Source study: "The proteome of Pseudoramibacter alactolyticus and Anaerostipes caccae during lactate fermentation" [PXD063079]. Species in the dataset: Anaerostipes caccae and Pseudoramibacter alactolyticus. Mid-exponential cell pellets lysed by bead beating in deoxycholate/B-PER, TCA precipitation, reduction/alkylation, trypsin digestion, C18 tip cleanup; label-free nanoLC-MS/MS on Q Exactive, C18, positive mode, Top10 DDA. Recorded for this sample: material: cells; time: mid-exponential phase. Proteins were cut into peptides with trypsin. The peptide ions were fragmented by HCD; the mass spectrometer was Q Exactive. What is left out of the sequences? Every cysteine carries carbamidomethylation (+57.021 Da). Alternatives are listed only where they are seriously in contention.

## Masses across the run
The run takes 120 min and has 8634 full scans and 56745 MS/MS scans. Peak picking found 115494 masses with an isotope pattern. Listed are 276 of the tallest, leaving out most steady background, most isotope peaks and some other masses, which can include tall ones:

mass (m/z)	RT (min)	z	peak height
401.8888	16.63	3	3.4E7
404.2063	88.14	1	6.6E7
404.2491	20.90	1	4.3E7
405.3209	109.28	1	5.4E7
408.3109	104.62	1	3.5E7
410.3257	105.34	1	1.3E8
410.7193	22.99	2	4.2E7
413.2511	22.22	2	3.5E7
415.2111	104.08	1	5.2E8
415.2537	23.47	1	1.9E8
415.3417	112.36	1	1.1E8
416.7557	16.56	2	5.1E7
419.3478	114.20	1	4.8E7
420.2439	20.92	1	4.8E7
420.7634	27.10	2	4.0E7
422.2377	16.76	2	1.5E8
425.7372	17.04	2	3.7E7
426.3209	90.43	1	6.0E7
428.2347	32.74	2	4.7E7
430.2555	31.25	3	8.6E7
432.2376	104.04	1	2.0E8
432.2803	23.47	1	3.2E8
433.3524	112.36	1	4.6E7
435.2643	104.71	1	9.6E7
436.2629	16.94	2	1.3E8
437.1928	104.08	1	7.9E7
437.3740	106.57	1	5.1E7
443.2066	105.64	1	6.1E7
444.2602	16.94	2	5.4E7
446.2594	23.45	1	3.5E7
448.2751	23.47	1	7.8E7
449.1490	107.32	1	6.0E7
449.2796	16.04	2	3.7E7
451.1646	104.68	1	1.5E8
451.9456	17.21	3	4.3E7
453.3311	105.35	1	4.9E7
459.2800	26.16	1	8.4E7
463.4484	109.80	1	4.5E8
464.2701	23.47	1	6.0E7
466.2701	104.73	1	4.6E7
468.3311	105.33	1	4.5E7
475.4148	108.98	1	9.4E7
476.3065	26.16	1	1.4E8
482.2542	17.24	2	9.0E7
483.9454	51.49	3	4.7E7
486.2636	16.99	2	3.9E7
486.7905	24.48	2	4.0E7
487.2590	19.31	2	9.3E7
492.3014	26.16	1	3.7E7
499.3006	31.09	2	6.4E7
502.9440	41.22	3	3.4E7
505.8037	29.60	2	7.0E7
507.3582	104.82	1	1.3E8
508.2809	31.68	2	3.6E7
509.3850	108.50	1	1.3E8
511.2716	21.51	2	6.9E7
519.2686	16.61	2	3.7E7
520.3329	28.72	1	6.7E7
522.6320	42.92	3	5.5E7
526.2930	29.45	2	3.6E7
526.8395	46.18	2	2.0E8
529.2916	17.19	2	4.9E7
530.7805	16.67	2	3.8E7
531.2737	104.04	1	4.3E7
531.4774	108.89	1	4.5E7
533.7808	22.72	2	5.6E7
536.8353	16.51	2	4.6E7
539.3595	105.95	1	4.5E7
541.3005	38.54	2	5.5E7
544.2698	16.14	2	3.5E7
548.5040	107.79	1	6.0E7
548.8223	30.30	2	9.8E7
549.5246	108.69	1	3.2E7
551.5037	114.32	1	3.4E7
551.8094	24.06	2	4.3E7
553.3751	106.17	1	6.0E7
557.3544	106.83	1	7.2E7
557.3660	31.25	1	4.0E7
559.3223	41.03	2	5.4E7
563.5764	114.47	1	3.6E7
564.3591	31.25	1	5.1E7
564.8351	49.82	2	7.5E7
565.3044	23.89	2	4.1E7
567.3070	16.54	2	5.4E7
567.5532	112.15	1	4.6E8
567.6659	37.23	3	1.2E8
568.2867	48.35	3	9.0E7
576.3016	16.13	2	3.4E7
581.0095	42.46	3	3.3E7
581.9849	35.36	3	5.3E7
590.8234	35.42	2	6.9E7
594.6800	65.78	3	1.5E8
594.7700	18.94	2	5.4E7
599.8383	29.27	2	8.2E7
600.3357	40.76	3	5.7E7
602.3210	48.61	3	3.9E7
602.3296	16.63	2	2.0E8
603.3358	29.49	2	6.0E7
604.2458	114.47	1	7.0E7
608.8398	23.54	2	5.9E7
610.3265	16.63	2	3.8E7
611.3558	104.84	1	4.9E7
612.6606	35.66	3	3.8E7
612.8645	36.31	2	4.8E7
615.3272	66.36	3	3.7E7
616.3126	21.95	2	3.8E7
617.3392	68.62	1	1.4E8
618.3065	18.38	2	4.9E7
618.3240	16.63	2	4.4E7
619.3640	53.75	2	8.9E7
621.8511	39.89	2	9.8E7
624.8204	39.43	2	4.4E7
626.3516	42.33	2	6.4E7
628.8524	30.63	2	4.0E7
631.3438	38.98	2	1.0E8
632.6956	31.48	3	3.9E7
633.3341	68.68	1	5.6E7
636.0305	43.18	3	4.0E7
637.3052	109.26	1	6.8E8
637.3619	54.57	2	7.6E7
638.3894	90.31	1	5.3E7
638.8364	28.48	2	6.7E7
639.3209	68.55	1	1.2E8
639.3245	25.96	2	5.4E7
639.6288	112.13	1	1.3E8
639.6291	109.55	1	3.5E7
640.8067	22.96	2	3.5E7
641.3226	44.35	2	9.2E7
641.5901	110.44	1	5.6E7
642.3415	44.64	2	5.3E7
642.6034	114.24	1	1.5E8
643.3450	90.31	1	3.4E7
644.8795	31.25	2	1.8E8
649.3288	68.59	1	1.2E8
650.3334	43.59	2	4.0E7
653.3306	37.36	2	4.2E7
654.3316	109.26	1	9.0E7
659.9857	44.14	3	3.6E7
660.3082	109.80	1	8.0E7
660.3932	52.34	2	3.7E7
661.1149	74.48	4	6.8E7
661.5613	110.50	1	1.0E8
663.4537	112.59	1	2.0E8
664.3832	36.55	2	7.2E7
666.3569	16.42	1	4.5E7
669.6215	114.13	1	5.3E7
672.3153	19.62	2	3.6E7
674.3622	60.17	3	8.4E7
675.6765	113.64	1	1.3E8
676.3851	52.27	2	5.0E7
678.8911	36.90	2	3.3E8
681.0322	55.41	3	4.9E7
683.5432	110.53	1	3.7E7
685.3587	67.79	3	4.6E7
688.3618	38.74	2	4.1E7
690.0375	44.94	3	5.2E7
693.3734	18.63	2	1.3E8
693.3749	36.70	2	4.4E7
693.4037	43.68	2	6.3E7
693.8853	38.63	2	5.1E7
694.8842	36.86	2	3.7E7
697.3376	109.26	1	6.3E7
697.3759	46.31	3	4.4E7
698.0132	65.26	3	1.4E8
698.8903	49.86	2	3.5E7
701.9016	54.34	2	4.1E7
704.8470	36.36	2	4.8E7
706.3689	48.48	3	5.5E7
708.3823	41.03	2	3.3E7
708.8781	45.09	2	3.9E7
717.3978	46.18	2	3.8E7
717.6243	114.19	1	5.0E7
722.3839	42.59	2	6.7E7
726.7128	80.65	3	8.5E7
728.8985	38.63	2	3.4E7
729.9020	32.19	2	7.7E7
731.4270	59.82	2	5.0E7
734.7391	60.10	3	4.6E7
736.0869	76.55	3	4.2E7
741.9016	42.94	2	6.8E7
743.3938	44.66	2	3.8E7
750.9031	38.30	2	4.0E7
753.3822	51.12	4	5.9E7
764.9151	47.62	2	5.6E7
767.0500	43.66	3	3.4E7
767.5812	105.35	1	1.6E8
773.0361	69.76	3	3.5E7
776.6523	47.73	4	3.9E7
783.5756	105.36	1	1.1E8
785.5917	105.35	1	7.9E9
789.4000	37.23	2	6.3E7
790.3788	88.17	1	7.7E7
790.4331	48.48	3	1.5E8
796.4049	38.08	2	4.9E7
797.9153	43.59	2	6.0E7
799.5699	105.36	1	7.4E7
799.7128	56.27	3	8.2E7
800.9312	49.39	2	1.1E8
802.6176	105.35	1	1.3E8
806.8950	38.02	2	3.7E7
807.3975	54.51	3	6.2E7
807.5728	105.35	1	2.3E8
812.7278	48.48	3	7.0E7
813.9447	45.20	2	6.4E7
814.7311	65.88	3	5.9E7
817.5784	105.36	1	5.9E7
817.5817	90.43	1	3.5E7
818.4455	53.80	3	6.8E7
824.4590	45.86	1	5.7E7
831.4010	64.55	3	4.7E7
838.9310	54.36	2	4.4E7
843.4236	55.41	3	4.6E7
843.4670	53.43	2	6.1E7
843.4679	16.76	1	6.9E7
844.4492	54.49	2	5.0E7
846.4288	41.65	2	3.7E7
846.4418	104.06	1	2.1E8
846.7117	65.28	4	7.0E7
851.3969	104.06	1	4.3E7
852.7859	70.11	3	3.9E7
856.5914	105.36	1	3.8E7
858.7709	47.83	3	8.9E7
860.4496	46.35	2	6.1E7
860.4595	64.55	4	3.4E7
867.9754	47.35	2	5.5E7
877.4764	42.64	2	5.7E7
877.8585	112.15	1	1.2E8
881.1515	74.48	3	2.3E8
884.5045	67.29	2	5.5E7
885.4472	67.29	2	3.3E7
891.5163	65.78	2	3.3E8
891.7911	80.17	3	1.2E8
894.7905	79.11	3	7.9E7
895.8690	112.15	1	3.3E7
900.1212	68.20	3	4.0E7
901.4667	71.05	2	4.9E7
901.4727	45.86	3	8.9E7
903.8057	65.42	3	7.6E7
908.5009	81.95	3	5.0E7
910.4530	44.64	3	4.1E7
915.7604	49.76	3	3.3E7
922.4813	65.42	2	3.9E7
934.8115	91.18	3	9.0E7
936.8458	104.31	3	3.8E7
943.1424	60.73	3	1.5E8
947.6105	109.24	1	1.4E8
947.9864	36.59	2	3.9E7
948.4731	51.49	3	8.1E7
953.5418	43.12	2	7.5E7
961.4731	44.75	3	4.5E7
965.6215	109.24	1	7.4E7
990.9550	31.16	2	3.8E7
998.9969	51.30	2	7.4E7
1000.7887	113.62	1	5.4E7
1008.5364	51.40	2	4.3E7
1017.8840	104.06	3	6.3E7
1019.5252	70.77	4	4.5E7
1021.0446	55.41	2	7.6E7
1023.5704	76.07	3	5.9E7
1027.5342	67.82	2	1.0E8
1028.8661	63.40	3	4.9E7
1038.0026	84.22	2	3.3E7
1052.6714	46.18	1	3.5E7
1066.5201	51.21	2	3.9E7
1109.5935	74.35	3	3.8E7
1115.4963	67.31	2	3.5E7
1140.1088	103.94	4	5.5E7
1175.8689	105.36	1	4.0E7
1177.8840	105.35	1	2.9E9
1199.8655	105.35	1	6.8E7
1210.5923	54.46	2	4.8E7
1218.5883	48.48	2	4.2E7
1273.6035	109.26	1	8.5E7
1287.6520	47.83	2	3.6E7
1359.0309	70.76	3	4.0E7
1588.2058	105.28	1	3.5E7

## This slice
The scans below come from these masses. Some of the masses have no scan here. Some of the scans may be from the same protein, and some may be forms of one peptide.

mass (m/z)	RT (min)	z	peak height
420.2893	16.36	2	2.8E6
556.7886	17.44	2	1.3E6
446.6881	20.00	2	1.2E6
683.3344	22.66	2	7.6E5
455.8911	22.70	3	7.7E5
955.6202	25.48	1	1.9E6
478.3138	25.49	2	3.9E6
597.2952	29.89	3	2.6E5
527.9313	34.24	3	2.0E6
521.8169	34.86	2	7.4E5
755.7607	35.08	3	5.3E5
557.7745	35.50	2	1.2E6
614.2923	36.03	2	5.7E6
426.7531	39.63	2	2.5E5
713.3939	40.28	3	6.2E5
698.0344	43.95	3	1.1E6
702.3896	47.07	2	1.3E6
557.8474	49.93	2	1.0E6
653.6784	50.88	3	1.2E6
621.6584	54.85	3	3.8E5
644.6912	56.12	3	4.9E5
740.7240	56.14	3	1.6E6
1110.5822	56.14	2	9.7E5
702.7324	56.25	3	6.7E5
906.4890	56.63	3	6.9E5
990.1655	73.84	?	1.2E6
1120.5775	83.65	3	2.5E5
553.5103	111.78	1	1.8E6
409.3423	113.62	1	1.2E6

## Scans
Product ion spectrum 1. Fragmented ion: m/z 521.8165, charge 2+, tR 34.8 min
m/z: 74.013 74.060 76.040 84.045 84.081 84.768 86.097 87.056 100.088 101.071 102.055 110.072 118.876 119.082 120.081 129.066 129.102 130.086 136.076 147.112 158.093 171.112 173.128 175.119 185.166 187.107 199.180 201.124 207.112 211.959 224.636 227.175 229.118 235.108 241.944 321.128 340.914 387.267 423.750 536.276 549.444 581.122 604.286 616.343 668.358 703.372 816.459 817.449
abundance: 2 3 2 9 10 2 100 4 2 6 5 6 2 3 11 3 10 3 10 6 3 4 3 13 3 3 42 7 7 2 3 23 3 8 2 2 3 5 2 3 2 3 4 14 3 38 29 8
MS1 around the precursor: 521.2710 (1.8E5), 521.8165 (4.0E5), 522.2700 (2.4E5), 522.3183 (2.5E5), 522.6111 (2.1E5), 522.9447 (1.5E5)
Peak assignments:
- 86.097: imm. L/I
- 158.093: y1-17
- 173.128: int IS-28
- 175.119: y1
- 199.180: a2
- 201.124: int IS
- 227.175: b2
- 387.267: y3
- 616.343: y6
- 703.372: y7
- 816.459: y8
Proposed peptide: LLISGGDVLR
Confidence in the match: 80%
Alternatives: nothing close

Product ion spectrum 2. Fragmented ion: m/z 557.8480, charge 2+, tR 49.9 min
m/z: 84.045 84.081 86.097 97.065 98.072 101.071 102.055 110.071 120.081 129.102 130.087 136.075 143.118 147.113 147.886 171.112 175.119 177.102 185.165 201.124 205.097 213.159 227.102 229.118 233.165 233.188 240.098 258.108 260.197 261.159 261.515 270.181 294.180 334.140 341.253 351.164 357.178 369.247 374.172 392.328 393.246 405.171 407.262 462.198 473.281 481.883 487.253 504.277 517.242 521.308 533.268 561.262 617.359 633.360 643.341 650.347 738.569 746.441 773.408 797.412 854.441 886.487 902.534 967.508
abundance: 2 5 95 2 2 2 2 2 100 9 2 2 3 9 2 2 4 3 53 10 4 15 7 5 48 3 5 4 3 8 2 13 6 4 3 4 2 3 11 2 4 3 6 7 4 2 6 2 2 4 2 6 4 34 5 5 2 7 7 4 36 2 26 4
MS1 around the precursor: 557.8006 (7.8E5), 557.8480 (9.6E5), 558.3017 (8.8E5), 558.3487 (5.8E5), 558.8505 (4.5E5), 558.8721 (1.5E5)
Peak assignments:
- 84.045: imm. E-18
- 84.081: imm. K-17
- 86.097: imm. L/I
- 102.055: imm. E
- 120.081: imm. F
- 129.102: y1-18
- 130.087: y1-17
- 143.118: int IG-28
- 147.113: y1
- 171.112: int IG
- 185.165: a2
- 213.159: b2
- 227.102: int PE
- 260.197: y2
- 270.181: b3
- 341.253: a4
- 369.247: b4
- 374.172: int PEF
- 407.262: y3
- 487.253: int IPEF
- 633.360: y5
- 746.441: y6
- 902.534: y8
Proposed peptide: VIGVIPEFLK
Confidence in the match: 99%
Alternatives: nothing close
Probable second peptide in the scan: FLGFEQVFK (2+), giving b2 261.159, y2 294.180, y3 393.246, y4 521.308, y5 650.347, y6 797.412, y7 854.441

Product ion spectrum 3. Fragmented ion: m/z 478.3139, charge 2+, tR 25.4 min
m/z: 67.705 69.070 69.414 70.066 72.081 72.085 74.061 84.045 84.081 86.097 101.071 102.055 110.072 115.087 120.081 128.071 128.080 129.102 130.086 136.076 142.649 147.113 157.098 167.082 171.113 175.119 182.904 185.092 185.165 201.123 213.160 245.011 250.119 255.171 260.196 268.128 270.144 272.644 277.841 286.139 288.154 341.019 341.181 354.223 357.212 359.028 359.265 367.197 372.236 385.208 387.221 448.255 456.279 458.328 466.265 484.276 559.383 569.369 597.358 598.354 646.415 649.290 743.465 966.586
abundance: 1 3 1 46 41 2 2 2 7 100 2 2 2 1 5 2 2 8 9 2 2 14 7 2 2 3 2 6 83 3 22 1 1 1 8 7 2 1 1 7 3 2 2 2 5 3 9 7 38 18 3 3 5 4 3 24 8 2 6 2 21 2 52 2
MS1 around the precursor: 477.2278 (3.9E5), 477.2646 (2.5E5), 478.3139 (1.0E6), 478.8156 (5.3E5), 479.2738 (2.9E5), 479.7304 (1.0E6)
Peak assignments:
- 70.066: imm. P
- 72.081: imm. V
- 74.061: imm. T
- 84.081: imm. K-17
- 86.097: imm. L/I
- 129.102: y1-18
- 130.086: y1-17
- 147.113: y1
- 157.098: int PS-28
- 167.082: int PS-18
- 185.092: int PS
- 185.165: a2
- 201.123: int TV
- 213.160: b2
- 260.196: y2
- 268.128: int PST-18
- 270.144: int STV-18
- 286.139: int PST
- 288.154: int STV
- 359.265: y3
- 372.236: y7^2+
- 385.208: int VPST
- 387.221: int STVV
- 458.328: y4
- 484.276: int PSTVV
- 559.383: y5
- 569.369: a6
- 597.358: b6
- 646.415: y6
- 743.465: y7
Proposed peptide: IVPSTVVIK
Confidence in the match: 99%
Alternatives: nothing close

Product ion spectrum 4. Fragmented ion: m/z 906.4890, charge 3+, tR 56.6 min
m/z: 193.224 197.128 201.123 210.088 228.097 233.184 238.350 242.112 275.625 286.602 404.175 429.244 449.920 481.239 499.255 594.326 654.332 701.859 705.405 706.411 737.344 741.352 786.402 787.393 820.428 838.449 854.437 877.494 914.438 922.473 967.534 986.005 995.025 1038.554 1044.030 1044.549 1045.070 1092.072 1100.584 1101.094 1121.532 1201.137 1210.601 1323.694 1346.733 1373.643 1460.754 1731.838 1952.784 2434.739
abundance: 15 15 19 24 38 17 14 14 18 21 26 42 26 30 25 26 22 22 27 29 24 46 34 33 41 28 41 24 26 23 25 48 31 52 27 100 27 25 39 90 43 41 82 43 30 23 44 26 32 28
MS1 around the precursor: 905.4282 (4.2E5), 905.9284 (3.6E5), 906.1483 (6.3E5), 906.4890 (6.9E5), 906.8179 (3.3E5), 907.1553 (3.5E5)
Peak assignments:
- 228.097: b3-18
- 404.175: b5
- 499.255: b6-18
- 654.332: y6
- 741.352: y7
- 854.437: y8
- 967.534: y9
- 986.005: y19-17^2+
- 1038.554: y10
- 1044.030: y20^2+
- 1092.072: y21-17^2+
- 1100.584: y21^2+
- 1101.094: y21^2+ isotope
- 1210.601: y12
- 1323.694: y13
- 1460.754: y14
Proposed peptide: GSTASILVQQGTLHLGDAILSGTTYGR selected as M+1
Confidence in the match: 55%
Alternatives: GSTASILVQ[Deamidated]QGTLHLGDAILSGTTYGR [15%]; GSTASILVQQ[Deamidated]GTLHLGDAILSGTTYGR [15%]
Either deamidation, or the instrument picked a heavier isotope.

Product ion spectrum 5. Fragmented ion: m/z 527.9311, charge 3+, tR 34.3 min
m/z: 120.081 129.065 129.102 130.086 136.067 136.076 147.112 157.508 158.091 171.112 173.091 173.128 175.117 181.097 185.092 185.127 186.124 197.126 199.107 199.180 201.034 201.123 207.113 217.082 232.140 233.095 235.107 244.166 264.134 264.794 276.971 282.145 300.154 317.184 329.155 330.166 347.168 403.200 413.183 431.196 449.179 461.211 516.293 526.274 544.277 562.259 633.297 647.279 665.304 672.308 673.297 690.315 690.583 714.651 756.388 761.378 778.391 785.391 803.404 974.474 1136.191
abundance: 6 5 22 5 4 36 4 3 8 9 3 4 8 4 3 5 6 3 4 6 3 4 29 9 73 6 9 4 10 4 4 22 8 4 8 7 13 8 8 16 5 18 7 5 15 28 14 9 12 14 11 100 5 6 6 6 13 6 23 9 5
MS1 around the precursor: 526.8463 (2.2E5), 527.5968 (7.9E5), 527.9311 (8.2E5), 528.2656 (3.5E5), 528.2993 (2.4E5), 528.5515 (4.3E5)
Peak assignments: none
Proposed peptide: no peptide assigned

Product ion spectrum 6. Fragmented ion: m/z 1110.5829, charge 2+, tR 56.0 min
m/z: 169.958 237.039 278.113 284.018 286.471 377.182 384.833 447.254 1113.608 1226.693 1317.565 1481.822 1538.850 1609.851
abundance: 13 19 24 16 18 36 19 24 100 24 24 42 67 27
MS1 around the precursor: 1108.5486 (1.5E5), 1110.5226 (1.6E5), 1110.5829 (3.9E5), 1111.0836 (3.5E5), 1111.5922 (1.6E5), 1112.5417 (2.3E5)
Peak assignments:
- 278.113: int YN
- 377.182: b3
- 447.254: y4
- 1113.608: y10
- 1226.693: y11
- 1481.822: y14
- 1538.850: y15
- 1609.851: y16
Proposed peptide: VYNFSAGPSALPVEVLETAQK
Confidence in the match: 90%
Alternatives: nothing close

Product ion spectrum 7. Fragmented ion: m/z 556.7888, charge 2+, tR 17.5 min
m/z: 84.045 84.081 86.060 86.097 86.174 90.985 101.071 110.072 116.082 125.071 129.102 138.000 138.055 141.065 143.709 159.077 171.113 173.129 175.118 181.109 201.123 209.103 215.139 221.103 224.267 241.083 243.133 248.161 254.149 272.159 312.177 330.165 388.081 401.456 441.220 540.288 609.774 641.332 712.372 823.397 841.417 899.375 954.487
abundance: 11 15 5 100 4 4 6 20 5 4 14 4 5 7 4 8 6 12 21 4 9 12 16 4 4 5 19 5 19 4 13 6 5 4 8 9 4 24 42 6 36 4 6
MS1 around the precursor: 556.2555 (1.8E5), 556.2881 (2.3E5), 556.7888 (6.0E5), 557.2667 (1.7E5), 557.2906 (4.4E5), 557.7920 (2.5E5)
Peak assignments:
- 84.045: imm. E-18
- 86.097: imm. L/I
- 110.072: imm. H
- 141.065: b2-18
- 159.077: b2
- 173.129: int SI-28
- 175.118: y1
- 201.123: int SI
- 215.139: int IE-28
- 243.133: int IE
- 254.149: b3-18
- 272.159: b3
- 312.177: y2
- 330.165: int SIE
- 441.220: y3
- 540.288: y4
- 641.332: y5
- 712.372: y6
- 823.397: y7-18
- 841.417: y7
- 954.487: y8
Proposed peptide: ASIEATVEHR
Confidence in the match: 99%
Alternatives: nothing close

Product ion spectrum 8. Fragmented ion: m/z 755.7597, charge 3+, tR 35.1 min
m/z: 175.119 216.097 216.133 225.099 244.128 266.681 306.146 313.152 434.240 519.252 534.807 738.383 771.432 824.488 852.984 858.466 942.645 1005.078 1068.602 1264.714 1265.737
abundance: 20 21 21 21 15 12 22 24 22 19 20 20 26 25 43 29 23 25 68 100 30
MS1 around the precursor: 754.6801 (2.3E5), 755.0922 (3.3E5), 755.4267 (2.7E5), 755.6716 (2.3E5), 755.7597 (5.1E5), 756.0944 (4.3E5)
Peak assignments:
- 216.133: int SK
- 306.146: int TGF
- 313.152: int GPAS
- 534.807: y9^2+
- 771.432: y6
- 852.984: y16^2+
- 858.466: y7
- 1068.602: y9
- 1264.714: y11
Proposed peptide: GVTGFVGPASKPVPLSPEELRK
Confidence in the match: 90%
Alternatives: nothing close

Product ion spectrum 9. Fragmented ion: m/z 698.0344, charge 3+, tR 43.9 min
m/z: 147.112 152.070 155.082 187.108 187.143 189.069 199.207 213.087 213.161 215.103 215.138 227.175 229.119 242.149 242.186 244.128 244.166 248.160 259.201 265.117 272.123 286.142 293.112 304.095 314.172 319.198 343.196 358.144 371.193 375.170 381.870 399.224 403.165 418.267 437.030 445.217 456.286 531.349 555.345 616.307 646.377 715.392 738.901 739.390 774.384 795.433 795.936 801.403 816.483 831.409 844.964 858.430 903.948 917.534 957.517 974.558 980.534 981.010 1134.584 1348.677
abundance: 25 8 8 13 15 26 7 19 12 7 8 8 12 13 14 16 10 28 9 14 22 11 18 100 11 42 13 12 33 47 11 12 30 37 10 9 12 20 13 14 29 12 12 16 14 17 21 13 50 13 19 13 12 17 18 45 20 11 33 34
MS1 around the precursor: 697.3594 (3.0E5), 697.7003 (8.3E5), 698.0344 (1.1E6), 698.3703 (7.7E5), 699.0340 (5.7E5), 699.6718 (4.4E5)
Peak assignments:
- 147.112: y1
- 187.108: int DV-28
- 189.069: b2
- 213.161: int VL
- 215.103: int DV
- 229.119: int ID
- 242.186: int LK
- 244.128: int KD
- 248.160: y2
- 272.123: int GDV
- 286.142: int GID
- 304.095: b3
- 314.172: int DVV
- 319.198: y3
- 343.196: int KDV
- 371.193: int GDVV
- 375.170: a4
- 399.224: int GIDI
- 403.165: b4
- 418.267: y4
- 531.349: y5
- 646.377: y6
- 738.901: y14^2+
- 795.433: y15^2+
- 795.936: y15^2+ isotope
- 816.483: y8
- 844.964: y16^2+
- 858.430: b8
- 917.534: y9
- 957.517: b9
- 974.558: y10
- 980.534: y19^2+
- 1134.584: y11
- 1348.677: y13
Proposed peptide: MGDVVLKDVCGTGIDIVATK selected as M+1
Confidence in the match: 99%
Alternatives: nothing close

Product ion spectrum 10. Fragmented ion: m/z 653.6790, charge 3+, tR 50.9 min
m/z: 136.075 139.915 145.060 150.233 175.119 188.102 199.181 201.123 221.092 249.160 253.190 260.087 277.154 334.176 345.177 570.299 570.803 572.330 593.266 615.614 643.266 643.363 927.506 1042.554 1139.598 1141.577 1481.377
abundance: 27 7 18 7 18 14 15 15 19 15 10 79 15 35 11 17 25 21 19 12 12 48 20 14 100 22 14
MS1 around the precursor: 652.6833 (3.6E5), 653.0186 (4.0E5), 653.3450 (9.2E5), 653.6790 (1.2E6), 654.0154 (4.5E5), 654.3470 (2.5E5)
Peak assignments:
- 136.075: imm. Y
- 145.060: b2
- 175.119: y1
- 221.092: int GY
- 249.160: int YI-28
- 260.087: b3
- 277.154: int YI
- 334.176: int LGY
- 570.299: y10^2+
- 570.803: y10^2+ isotope
- 572.330: y4
- 643.363: y5
- 927.506: y8
- 1042.554: y9
- 1139.598: y10
Proposed peptide: SGDLGYILPDGNIAFLHR selected as M+1
Confidence in the match: 99%
Alternatives: nothing close

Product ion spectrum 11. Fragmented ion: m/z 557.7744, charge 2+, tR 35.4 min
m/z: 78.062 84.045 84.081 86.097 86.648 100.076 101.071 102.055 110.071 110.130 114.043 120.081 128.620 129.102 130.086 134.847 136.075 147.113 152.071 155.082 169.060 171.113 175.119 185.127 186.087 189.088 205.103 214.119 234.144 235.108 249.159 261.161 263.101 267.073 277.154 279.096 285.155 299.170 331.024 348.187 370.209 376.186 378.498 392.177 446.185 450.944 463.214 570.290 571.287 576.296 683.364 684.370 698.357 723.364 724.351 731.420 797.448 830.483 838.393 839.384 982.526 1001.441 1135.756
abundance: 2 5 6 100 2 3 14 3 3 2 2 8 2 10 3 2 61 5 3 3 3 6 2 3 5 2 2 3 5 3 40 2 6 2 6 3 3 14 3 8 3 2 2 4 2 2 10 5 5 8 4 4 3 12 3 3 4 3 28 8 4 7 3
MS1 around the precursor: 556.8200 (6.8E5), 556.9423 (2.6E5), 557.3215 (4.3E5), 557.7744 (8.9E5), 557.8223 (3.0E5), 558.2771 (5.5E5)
Peak assignments:
- 84.081: imm. K-17
- 86.097: imm. L/I
- 120.081: imm. F
- 129.102: y1-18
- 130.086: y1-17
- 136.075: imm. Y
- 147.113: y1
- 234.144: y2
- 235.108: int DF-28
- 249.159: a2
- 261.161: int FL
- 263.101: int DF
- 277.154: b2
- 279.096: int YD
- 348.187: y3
- 376.186: int DFL
- 392.177: b3
- 446.185: y4-17
- 463.214: y4
- 576.296: y5
- 723.364: y6
- 838.393: y7
- 1001.441: y8
Proposed peptide: LYDFLDNSK
Confidence in the match: 99%
Alternatives: nothing close

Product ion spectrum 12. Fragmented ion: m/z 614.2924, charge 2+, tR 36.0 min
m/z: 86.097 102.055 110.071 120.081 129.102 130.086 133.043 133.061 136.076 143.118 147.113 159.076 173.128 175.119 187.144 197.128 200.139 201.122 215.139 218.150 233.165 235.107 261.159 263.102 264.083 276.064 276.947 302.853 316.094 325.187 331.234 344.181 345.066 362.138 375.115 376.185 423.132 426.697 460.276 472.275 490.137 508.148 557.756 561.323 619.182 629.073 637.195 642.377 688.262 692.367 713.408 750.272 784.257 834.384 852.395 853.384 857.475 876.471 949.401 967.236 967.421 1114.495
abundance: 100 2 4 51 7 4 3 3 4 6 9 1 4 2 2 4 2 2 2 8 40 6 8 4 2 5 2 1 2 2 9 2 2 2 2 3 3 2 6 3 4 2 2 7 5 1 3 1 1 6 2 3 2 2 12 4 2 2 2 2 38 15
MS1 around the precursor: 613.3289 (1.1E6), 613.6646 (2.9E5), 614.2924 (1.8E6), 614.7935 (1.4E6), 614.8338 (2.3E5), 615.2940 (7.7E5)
Peak assignments:
- 86.097: imm. L/I
- 102.055: imm. E
- 120.081: imm. F
- 129.102: y1-18
- 130.086: y1-17
- 133.043: imm. C(cam)
- 147.113: y1
- 200.139: y2-18
- 201.122: y2-17
- 218.150: y2
- 233.165: a2
- 235.107: int FD-28
- 261.159: b2
- 263.102: int FD
- 276.064: int DC
- 331.234: y3
- 344.181: int TEL
- 362.138: int MTE
- 376.185: b3
- 423.132: int FDC
- 426.697: y7^2+
- 460.276: y4
- 561.323: y5
- 692.367: y6
- 834.384: y7-18
- 852.395: y7
- 949.401: y8-18
- 967.421: y8
- 1114.495: y9
Proposed peptide: IFDCMTELAK
Confidence in the match: 99%
Alternatives: nothing close

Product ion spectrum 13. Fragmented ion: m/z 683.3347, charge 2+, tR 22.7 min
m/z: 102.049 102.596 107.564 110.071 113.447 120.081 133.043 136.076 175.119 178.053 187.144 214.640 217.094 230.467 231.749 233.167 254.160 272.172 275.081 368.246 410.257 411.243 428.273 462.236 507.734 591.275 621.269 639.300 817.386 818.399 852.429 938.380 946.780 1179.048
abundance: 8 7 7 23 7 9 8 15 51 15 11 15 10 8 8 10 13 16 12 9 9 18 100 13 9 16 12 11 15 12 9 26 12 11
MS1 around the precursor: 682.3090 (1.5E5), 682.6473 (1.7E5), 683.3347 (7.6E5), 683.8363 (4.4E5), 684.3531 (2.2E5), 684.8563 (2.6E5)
Peak assignments:
- 136.076: imm. Y
- 175.119: y1
- 254.160: int PR
- 411.243: y3-17
- 428.273: y3
- 462.236: b4
- 507.734: y8-18^2+
- 591.275: b5
- 938.380: b8
Proposed peptide: YGIQEMTDPRR
Confidence in the match: 90%
Alternatives: nothing close

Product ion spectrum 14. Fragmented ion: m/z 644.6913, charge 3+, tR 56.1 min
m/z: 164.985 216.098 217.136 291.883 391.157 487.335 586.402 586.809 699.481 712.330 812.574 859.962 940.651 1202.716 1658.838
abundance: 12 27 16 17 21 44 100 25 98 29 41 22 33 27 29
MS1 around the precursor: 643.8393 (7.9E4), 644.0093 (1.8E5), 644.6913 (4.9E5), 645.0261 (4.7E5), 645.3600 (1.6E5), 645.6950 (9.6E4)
Peak assignments:
- 216.098: b2
- 487.335: y4
- 586.402: y5
- 699.481: y6
- 712.330: b7-18
- 812.574: y7
- 1202.716: y10
Proposed peptide: QSISNEAFDQLIVALRK
Confidence in the match: 90%
Alternatives: nothing close

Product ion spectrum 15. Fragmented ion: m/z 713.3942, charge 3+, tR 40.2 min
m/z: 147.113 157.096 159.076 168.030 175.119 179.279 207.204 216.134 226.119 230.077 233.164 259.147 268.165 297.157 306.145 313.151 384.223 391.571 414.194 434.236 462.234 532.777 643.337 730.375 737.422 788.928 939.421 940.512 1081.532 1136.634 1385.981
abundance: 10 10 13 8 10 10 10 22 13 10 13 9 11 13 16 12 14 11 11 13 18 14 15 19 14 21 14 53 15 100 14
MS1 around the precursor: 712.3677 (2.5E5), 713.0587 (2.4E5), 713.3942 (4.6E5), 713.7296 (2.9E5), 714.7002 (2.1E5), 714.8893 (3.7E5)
Peak assignments:
- 157.096: b2
- 159.076: int TG
- 175.119: y1
- 216.134: int SK
- 226.119: int GPA
- 297.157: b4-18
- 306.145: int TGF
- 313.151: int GPAS
- 384.223: int PASK
- 434.236: a5
- 462.234: b5
- 643.337: y5
- 730.375: y6
- 788.928: y15^2+
- 940.512: y8
- 1136.634: y10
Proposed peptide: GVTGFVGPASKPVPLSPEELR selected as M+1
Confidence in the match: 90%
Alternatives: nothing close

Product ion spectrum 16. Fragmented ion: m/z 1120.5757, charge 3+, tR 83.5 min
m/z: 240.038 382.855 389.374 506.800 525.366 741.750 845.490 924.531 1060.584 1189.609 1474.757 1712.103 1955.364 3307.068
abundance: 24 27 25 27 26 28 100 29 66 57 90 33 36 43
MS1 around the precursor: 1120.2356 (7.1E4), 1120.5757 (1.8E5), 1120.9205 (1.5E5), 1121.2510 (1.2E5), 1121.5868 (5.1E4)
Peak assignments:
- 845.490: y7
- 1060.584: y9
- 1189.609: y10
- 1474.757: y13
Proposed peptide: NEEATEQEVAIIEIGGTVGDIESQPFLEALR selected as M+2
Confidence in the match: 55%
Alternatives: nothing close

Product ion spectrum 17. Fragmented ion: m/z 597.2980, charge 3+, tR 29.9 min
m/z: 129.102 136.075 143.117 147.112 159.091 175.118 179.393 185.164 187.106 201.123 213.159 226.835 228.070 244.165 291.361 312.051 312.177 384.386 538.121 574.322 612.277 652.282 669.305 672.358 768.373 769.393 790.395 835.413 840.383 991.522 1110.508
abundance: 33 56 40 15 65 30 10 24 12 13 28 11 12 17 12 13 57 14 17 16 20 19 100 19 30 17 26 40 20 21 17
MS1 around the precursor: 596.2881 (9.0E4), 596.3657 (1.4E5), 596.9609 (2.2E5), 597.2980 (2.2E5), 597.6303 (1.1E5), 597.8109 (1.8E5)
Peak assignments:
- 136.075: imm. Y
- 159.091: imm. W
- 175.118: y1
- 201.123: int VT
- 312.177: y2
- 612.277: y5
- 652.282: y6-17
- 669.305: y6
- 672.358: b6
- 768.373: y7
- 835.413: b7
Proposed peptide: KVTDDLYWVGANDHR selected as M+1
Confidence in the match: 99%
Alternatives: nothing close

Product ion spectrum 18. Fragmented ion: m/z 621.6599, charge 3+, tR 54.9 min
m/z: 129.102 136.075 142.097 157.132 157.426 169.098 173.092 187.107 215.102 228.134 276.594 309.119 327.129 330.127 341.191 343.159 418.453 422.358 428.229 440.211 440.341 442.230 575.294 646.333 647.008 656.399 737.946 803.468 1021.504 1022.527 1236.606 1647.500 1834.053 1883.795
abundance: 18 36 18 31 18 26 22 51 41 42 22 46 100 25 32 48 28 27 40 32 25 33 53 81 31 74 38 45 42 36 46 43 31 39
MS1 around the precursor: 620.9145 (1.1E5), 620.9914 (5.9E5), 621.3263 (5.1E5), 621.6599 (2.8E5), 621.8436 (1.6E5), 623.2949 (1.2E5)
Peak assignments:
- 129.102: y1-18
- 187.107: a2
- 215.102: b2
- 341.191: y3
- 343.159: int DVQ
- 428.229: y4
- 442.230: b4
- 575.294: y5
- 646.333: y6
- 1021.504: y9
Proposed peptide: VDVQALDVDFLAFSGHK selected as M+2
Confidence in the match: 90%
Alternatives: nothing close

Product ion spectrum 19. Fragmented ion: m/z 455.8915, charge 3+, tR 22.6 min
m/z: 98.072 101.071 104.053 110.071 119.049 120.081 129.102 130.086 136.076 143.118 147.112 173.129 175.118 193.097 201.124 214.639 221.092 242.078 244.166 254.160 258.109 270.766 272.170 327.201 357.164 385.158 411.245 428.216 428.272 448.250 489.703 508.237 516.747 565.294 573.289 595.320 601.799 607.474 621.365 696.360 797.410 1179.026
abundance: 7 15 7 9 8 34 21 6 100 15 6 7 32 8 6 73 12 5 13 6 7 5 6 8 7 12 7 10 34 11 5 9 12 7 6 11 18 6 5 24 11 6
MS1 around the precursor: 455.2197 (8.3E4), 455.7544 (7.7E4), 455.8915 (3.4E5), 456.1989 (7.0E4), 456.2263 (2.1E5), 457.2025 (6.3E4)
Peak assignments:
- 101.071: imm. Q
- 104.053: imm. M
- 136.076: imm. Y
- 175.118: y1
- 193.097: a2
- 214.639: y3^2+
- 221.092: b2
- 254.160: int PR
- 258.109: int QE
- 411.245: y3-17
- 428.216: int GIQE
- 428.272: y3
- 508.237: y8-17^2+
- 516.747: y8^2+
- 573.289: y9^2+
- 601.799: y10^2+
Proposed peptide: YGIQEMTDPRR
Confidence in the match: 99%
Alternatives: nothing close

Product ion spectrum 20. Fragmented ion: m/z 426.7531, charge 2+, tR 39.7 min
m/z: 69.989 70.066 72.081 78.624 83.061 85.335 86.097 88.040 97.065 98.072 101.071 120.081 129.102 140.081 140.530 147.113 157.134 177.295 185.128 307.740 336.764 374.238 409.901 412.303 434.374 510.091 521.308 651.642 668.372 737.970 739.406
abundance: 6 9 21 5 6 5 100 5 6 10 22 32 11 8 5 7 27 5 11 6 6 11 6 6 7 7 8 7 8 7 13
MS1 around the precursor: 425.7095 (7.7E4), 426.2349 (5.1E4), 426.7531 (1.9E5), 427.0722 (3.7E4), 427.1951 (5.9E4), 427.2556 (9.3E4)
Peak assignments:
- 86.097: imm. L/I
- 120.081: imm. F
- 129.102: y1-18
- 147.113: y1
- 157.134: a2
- 185.128: b2
- 374.238: y4
- 521.308: y5
- 668.372: y6
- 739.406: y7
Proposed peptide: LAFFGGIK
Confidence in the match: 99%
Alternatives: nothing close

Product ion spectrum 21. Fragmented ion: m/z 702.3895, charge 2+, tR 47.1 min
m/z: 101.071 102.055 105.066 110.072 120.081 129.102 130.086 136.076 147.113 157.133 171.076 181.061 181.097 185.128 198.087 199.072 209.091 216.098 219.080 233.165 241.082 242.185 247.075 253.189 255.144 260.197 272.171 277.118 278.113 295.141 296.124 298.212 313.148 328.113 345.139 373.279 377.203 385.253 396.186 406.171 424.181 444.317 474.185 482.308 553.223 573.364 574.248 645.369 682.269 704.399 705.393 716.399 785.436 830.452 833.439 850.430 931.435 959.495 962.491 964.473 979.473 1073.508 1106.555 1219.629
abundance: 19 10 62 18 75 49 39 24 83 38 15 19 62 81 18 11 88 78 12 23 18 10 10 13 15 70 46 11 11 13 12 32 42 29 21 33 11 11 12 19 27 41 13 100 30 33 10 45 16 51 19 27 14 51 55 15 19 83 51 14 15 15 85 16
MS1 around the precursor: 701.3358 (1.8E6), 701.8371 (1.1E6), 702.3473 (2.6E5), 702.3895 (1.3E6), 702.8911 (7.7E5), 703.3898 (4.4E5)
Peak assignments:
- 102.055: imm. E
- 120.081: imm. F
- 136.076: imm. Y
- 157.133: a2
- 185.128: b2
- 255.144: y2-17
- 272.171: y2
- 298.212: b3
- 385.253: y3
- 482.308: y4
- 645.369: y5
- 716.399: y6
- 830.452: y7
- 959.495: y8
- 1106.555: y9
- 1219.629: y10
Proposed peptide: LALFENAYPIPR
Confidence in the match: 99%
Alternatives: nothing close

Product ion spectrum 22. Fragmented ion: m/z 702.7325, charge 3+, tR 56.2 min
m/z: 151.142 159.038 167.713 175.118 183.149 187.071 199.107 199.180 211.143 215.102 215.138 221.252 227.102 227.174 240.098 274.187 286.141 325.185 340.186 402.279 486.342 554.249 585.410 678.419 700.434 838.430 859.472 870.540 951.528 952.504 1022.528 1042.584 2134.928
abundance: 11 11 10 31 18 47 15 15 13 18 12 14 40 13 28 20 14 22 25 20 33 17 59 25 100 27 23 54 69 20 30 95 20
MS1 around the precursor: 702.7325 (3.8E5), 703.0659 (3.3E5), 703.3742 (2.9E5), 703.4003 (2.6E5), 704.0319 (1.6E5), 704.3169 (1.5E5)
Peak assignments:
- 175.118: y1
- 183.149: int PL-28
- 187.071: b2
- 199.107: int PE-28
- 199.180: int II-28
- 211.143: int PL
- 215.102: int DV
- 227.102: int PE
- 227.174: int II
- 274.187: y2
- 286.141: int IGD
- 340.186: int PEI
- 486.342: y4
- 585.410: y5
- 678.419: int PLKPEI
- 700.434: y6
- 838.430: b8
- 870.540: y8
- 951.528: b9
- 1042.584: y10
Proposed peptide: DASPLKPEIIGDGLDVLVVR
Confidence in the match: 99%
Alternatives: nothing close

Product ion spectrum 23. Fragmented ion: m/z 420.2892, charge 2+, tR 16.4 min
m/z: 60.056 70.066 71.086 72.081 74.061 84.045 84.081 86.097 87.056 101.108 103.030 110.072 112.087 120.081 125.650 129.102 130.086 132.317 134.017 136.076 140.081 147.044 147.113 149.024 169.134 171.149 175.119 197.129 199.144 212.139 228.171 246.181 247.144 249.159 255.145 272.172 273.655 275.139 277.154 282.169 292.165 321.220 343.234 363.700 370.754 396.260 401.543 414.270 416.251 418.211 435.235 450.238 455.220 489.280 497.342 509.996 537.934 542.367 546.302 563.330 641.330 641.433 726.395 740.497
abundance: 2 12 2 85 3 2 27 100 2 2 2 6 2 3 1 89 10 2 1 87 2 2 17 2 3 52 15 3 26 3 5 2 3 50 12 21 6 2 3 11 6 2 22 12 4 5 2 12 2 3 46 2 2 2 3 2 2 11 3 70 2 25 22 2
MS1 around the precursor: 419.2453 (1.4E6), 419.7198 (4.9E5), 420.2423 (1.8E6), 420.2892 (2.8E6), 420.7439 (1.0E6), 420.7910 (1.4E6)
Peak assignments:
- 70.066: imm. P
- 72.081: imm. V
- 84.081: imm. K-17
- 101.108: imm. K
- 129.102: y1-18
- 130.086: y1-17
- 147.113: y1
- 171.149: a2
- 199.144: b2
- 228.171: y2-18
- 246.181: y2
- 321.220: y6^2+
- 343.234: y3
- 370.754: y7^2+
- 396.260: y4-18
- 414.270: y4
- 497.342: b5
- 542.367: y5
- 641.433: y6
- 740.497: y7
Proposed peptide: VVVKAPVK
Confidence in the match: 99%
Alternatives: nothing close

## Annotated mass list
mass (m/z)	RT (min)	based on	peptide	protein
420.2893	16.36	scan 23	VVVKAPVK	4Fe-4S Mo/W bis-MGD-type domain-containing protein (E6MJW1)
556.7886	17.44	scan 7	ASIEATVEHR	nusG
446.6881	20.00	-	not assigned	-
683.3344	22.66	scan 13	YGIQEMTDPRR	4Fe-4S Mo/W bis-MGD-type domain-containing protein (E6MJW1)
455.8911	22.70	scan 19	YGIQEMTDPRR	4Fe-4S Mo/W bis-MGD-type domain-containing protein (E6MJW1)
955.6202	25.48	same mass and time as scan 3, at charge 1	IVPSTVVIK	4Fe-4S Mo/W bis-MGD-type domain-containing protein (E6MJW1)
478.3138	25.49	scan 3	IVPSTVVIK	4Fe-4S Mo/W bis-MGD-type domain-containing protein (E6MJW1)
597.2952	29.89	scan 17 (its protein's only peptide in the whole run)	KVTDDLYWVGANDHR selected as M+1	Metallo-beta-lactamase domain protein (E6MIQ5) (rests on one peptide)
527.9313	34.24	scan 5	not assigned	-
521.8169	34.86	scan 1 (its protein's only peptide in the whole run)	LLISGGDVLR (uncertain)	AMP-binding enzyme (E6MFZ0), if the peptide is right (rests on one peptide)
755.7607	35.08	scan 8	GVTGFVGPASKPVPLSPEELRK	nusG
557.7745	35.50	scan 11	LYDFLDNSK	serC
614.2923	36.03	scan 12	IFDCMTELAK	4Fe-4S Mo/W bis-MGD-type domain-containing protein (E6MJW1)
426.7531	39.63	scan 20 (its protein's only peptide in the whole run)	LAFFGGIK	fabZ (rests on one peptide)
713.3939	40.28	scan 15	GVTGFVGPASKPVPLSPEELR selected as M+1	nusG
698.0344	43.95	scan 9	MGDVVLKDVCGTGIDIVATK selected as M+1	4Fe-4S Mo/W bis-MGD-type domain-containing protein (E6MJW1)
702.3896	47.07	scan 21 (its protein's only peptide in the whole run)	LALFENAYPIPR	Metallo-beta-lactamase domain protein (E6MIQ5) (rests on one peptide)
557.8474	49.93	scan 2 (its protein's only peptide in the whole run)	VIGVIPEFLK	Cytokinin riboside 5'-monophosphate phosphoribohydrolase (E6MJ75) (rests on one peptide)
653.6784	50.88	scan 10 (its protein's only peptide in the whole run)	SGDLGYILPDGNIAFLHR selected as M+1	AMP-binding enzyme (E6MFZ0) (rests on one peptide)
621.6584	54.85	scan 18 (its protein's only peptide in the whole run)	VDVQALDVDFLAFSGHK selected as M+2	sufS (rests on one peptide)
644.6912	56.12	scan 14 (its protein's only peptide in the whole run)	QSISNEAFDQLIVALRK	YlxR domain-containing protein (E6MF51) (rests on one peptide)
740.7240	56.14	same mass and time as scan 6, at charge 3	VYNFSAGPSALPVEVLETAQK	serC
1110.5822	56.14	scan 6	VYNFSAGPSALPVEVLETAQK	serC
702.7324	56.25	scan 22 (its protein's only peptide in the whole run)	DASPLKPEIIGDGLDVLVVR	leuB (rests on one peptide)
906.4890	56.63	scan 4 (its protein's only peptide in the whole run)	GSTASILVQQGTLHLGDAILSGTTYGR selected as M+1 (uncertain)	infB (rests on one peptide)
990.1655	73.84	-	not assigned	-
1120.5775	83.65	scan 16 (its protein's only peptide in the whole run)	NEEATEQEVAIIEIGGTVGDIESQPFLEALR selected as M+2 (uncertain)	pyrG, if the peptide is right (rests on one peptide)
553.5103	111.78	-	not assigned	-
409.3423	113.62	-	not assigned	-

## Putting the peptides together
- Scans 3, 9, 12, 13, 19 and 23: 5 peptides of 4Fe-4S Mo/W bis-MGD-type domain-containing protein (HMP0721_2296, E6MJW1). These scans cover residues 38-57 and 77-114 of its 119 residues.
- Scans 6 and 11: 2 peptides of Phosphoserine aminotransferase (serC, E6MGE5). These scans cover residues 4-24 and 277-285 of its 362 residues.
- Scans 7, 8 and 15: 3 peptides of Transcription termination/antitermination protein NusG (nusG, E6MHT3). These scans cover residues 26-35 and 90-111 of its 179 residues.
- Scans 17 and 21: 2 peptides of Metallo-beta-lactamase domain protein (HMP0721_1890, E6MIQ5). These scans cover residues 6-32 of its 405 residues.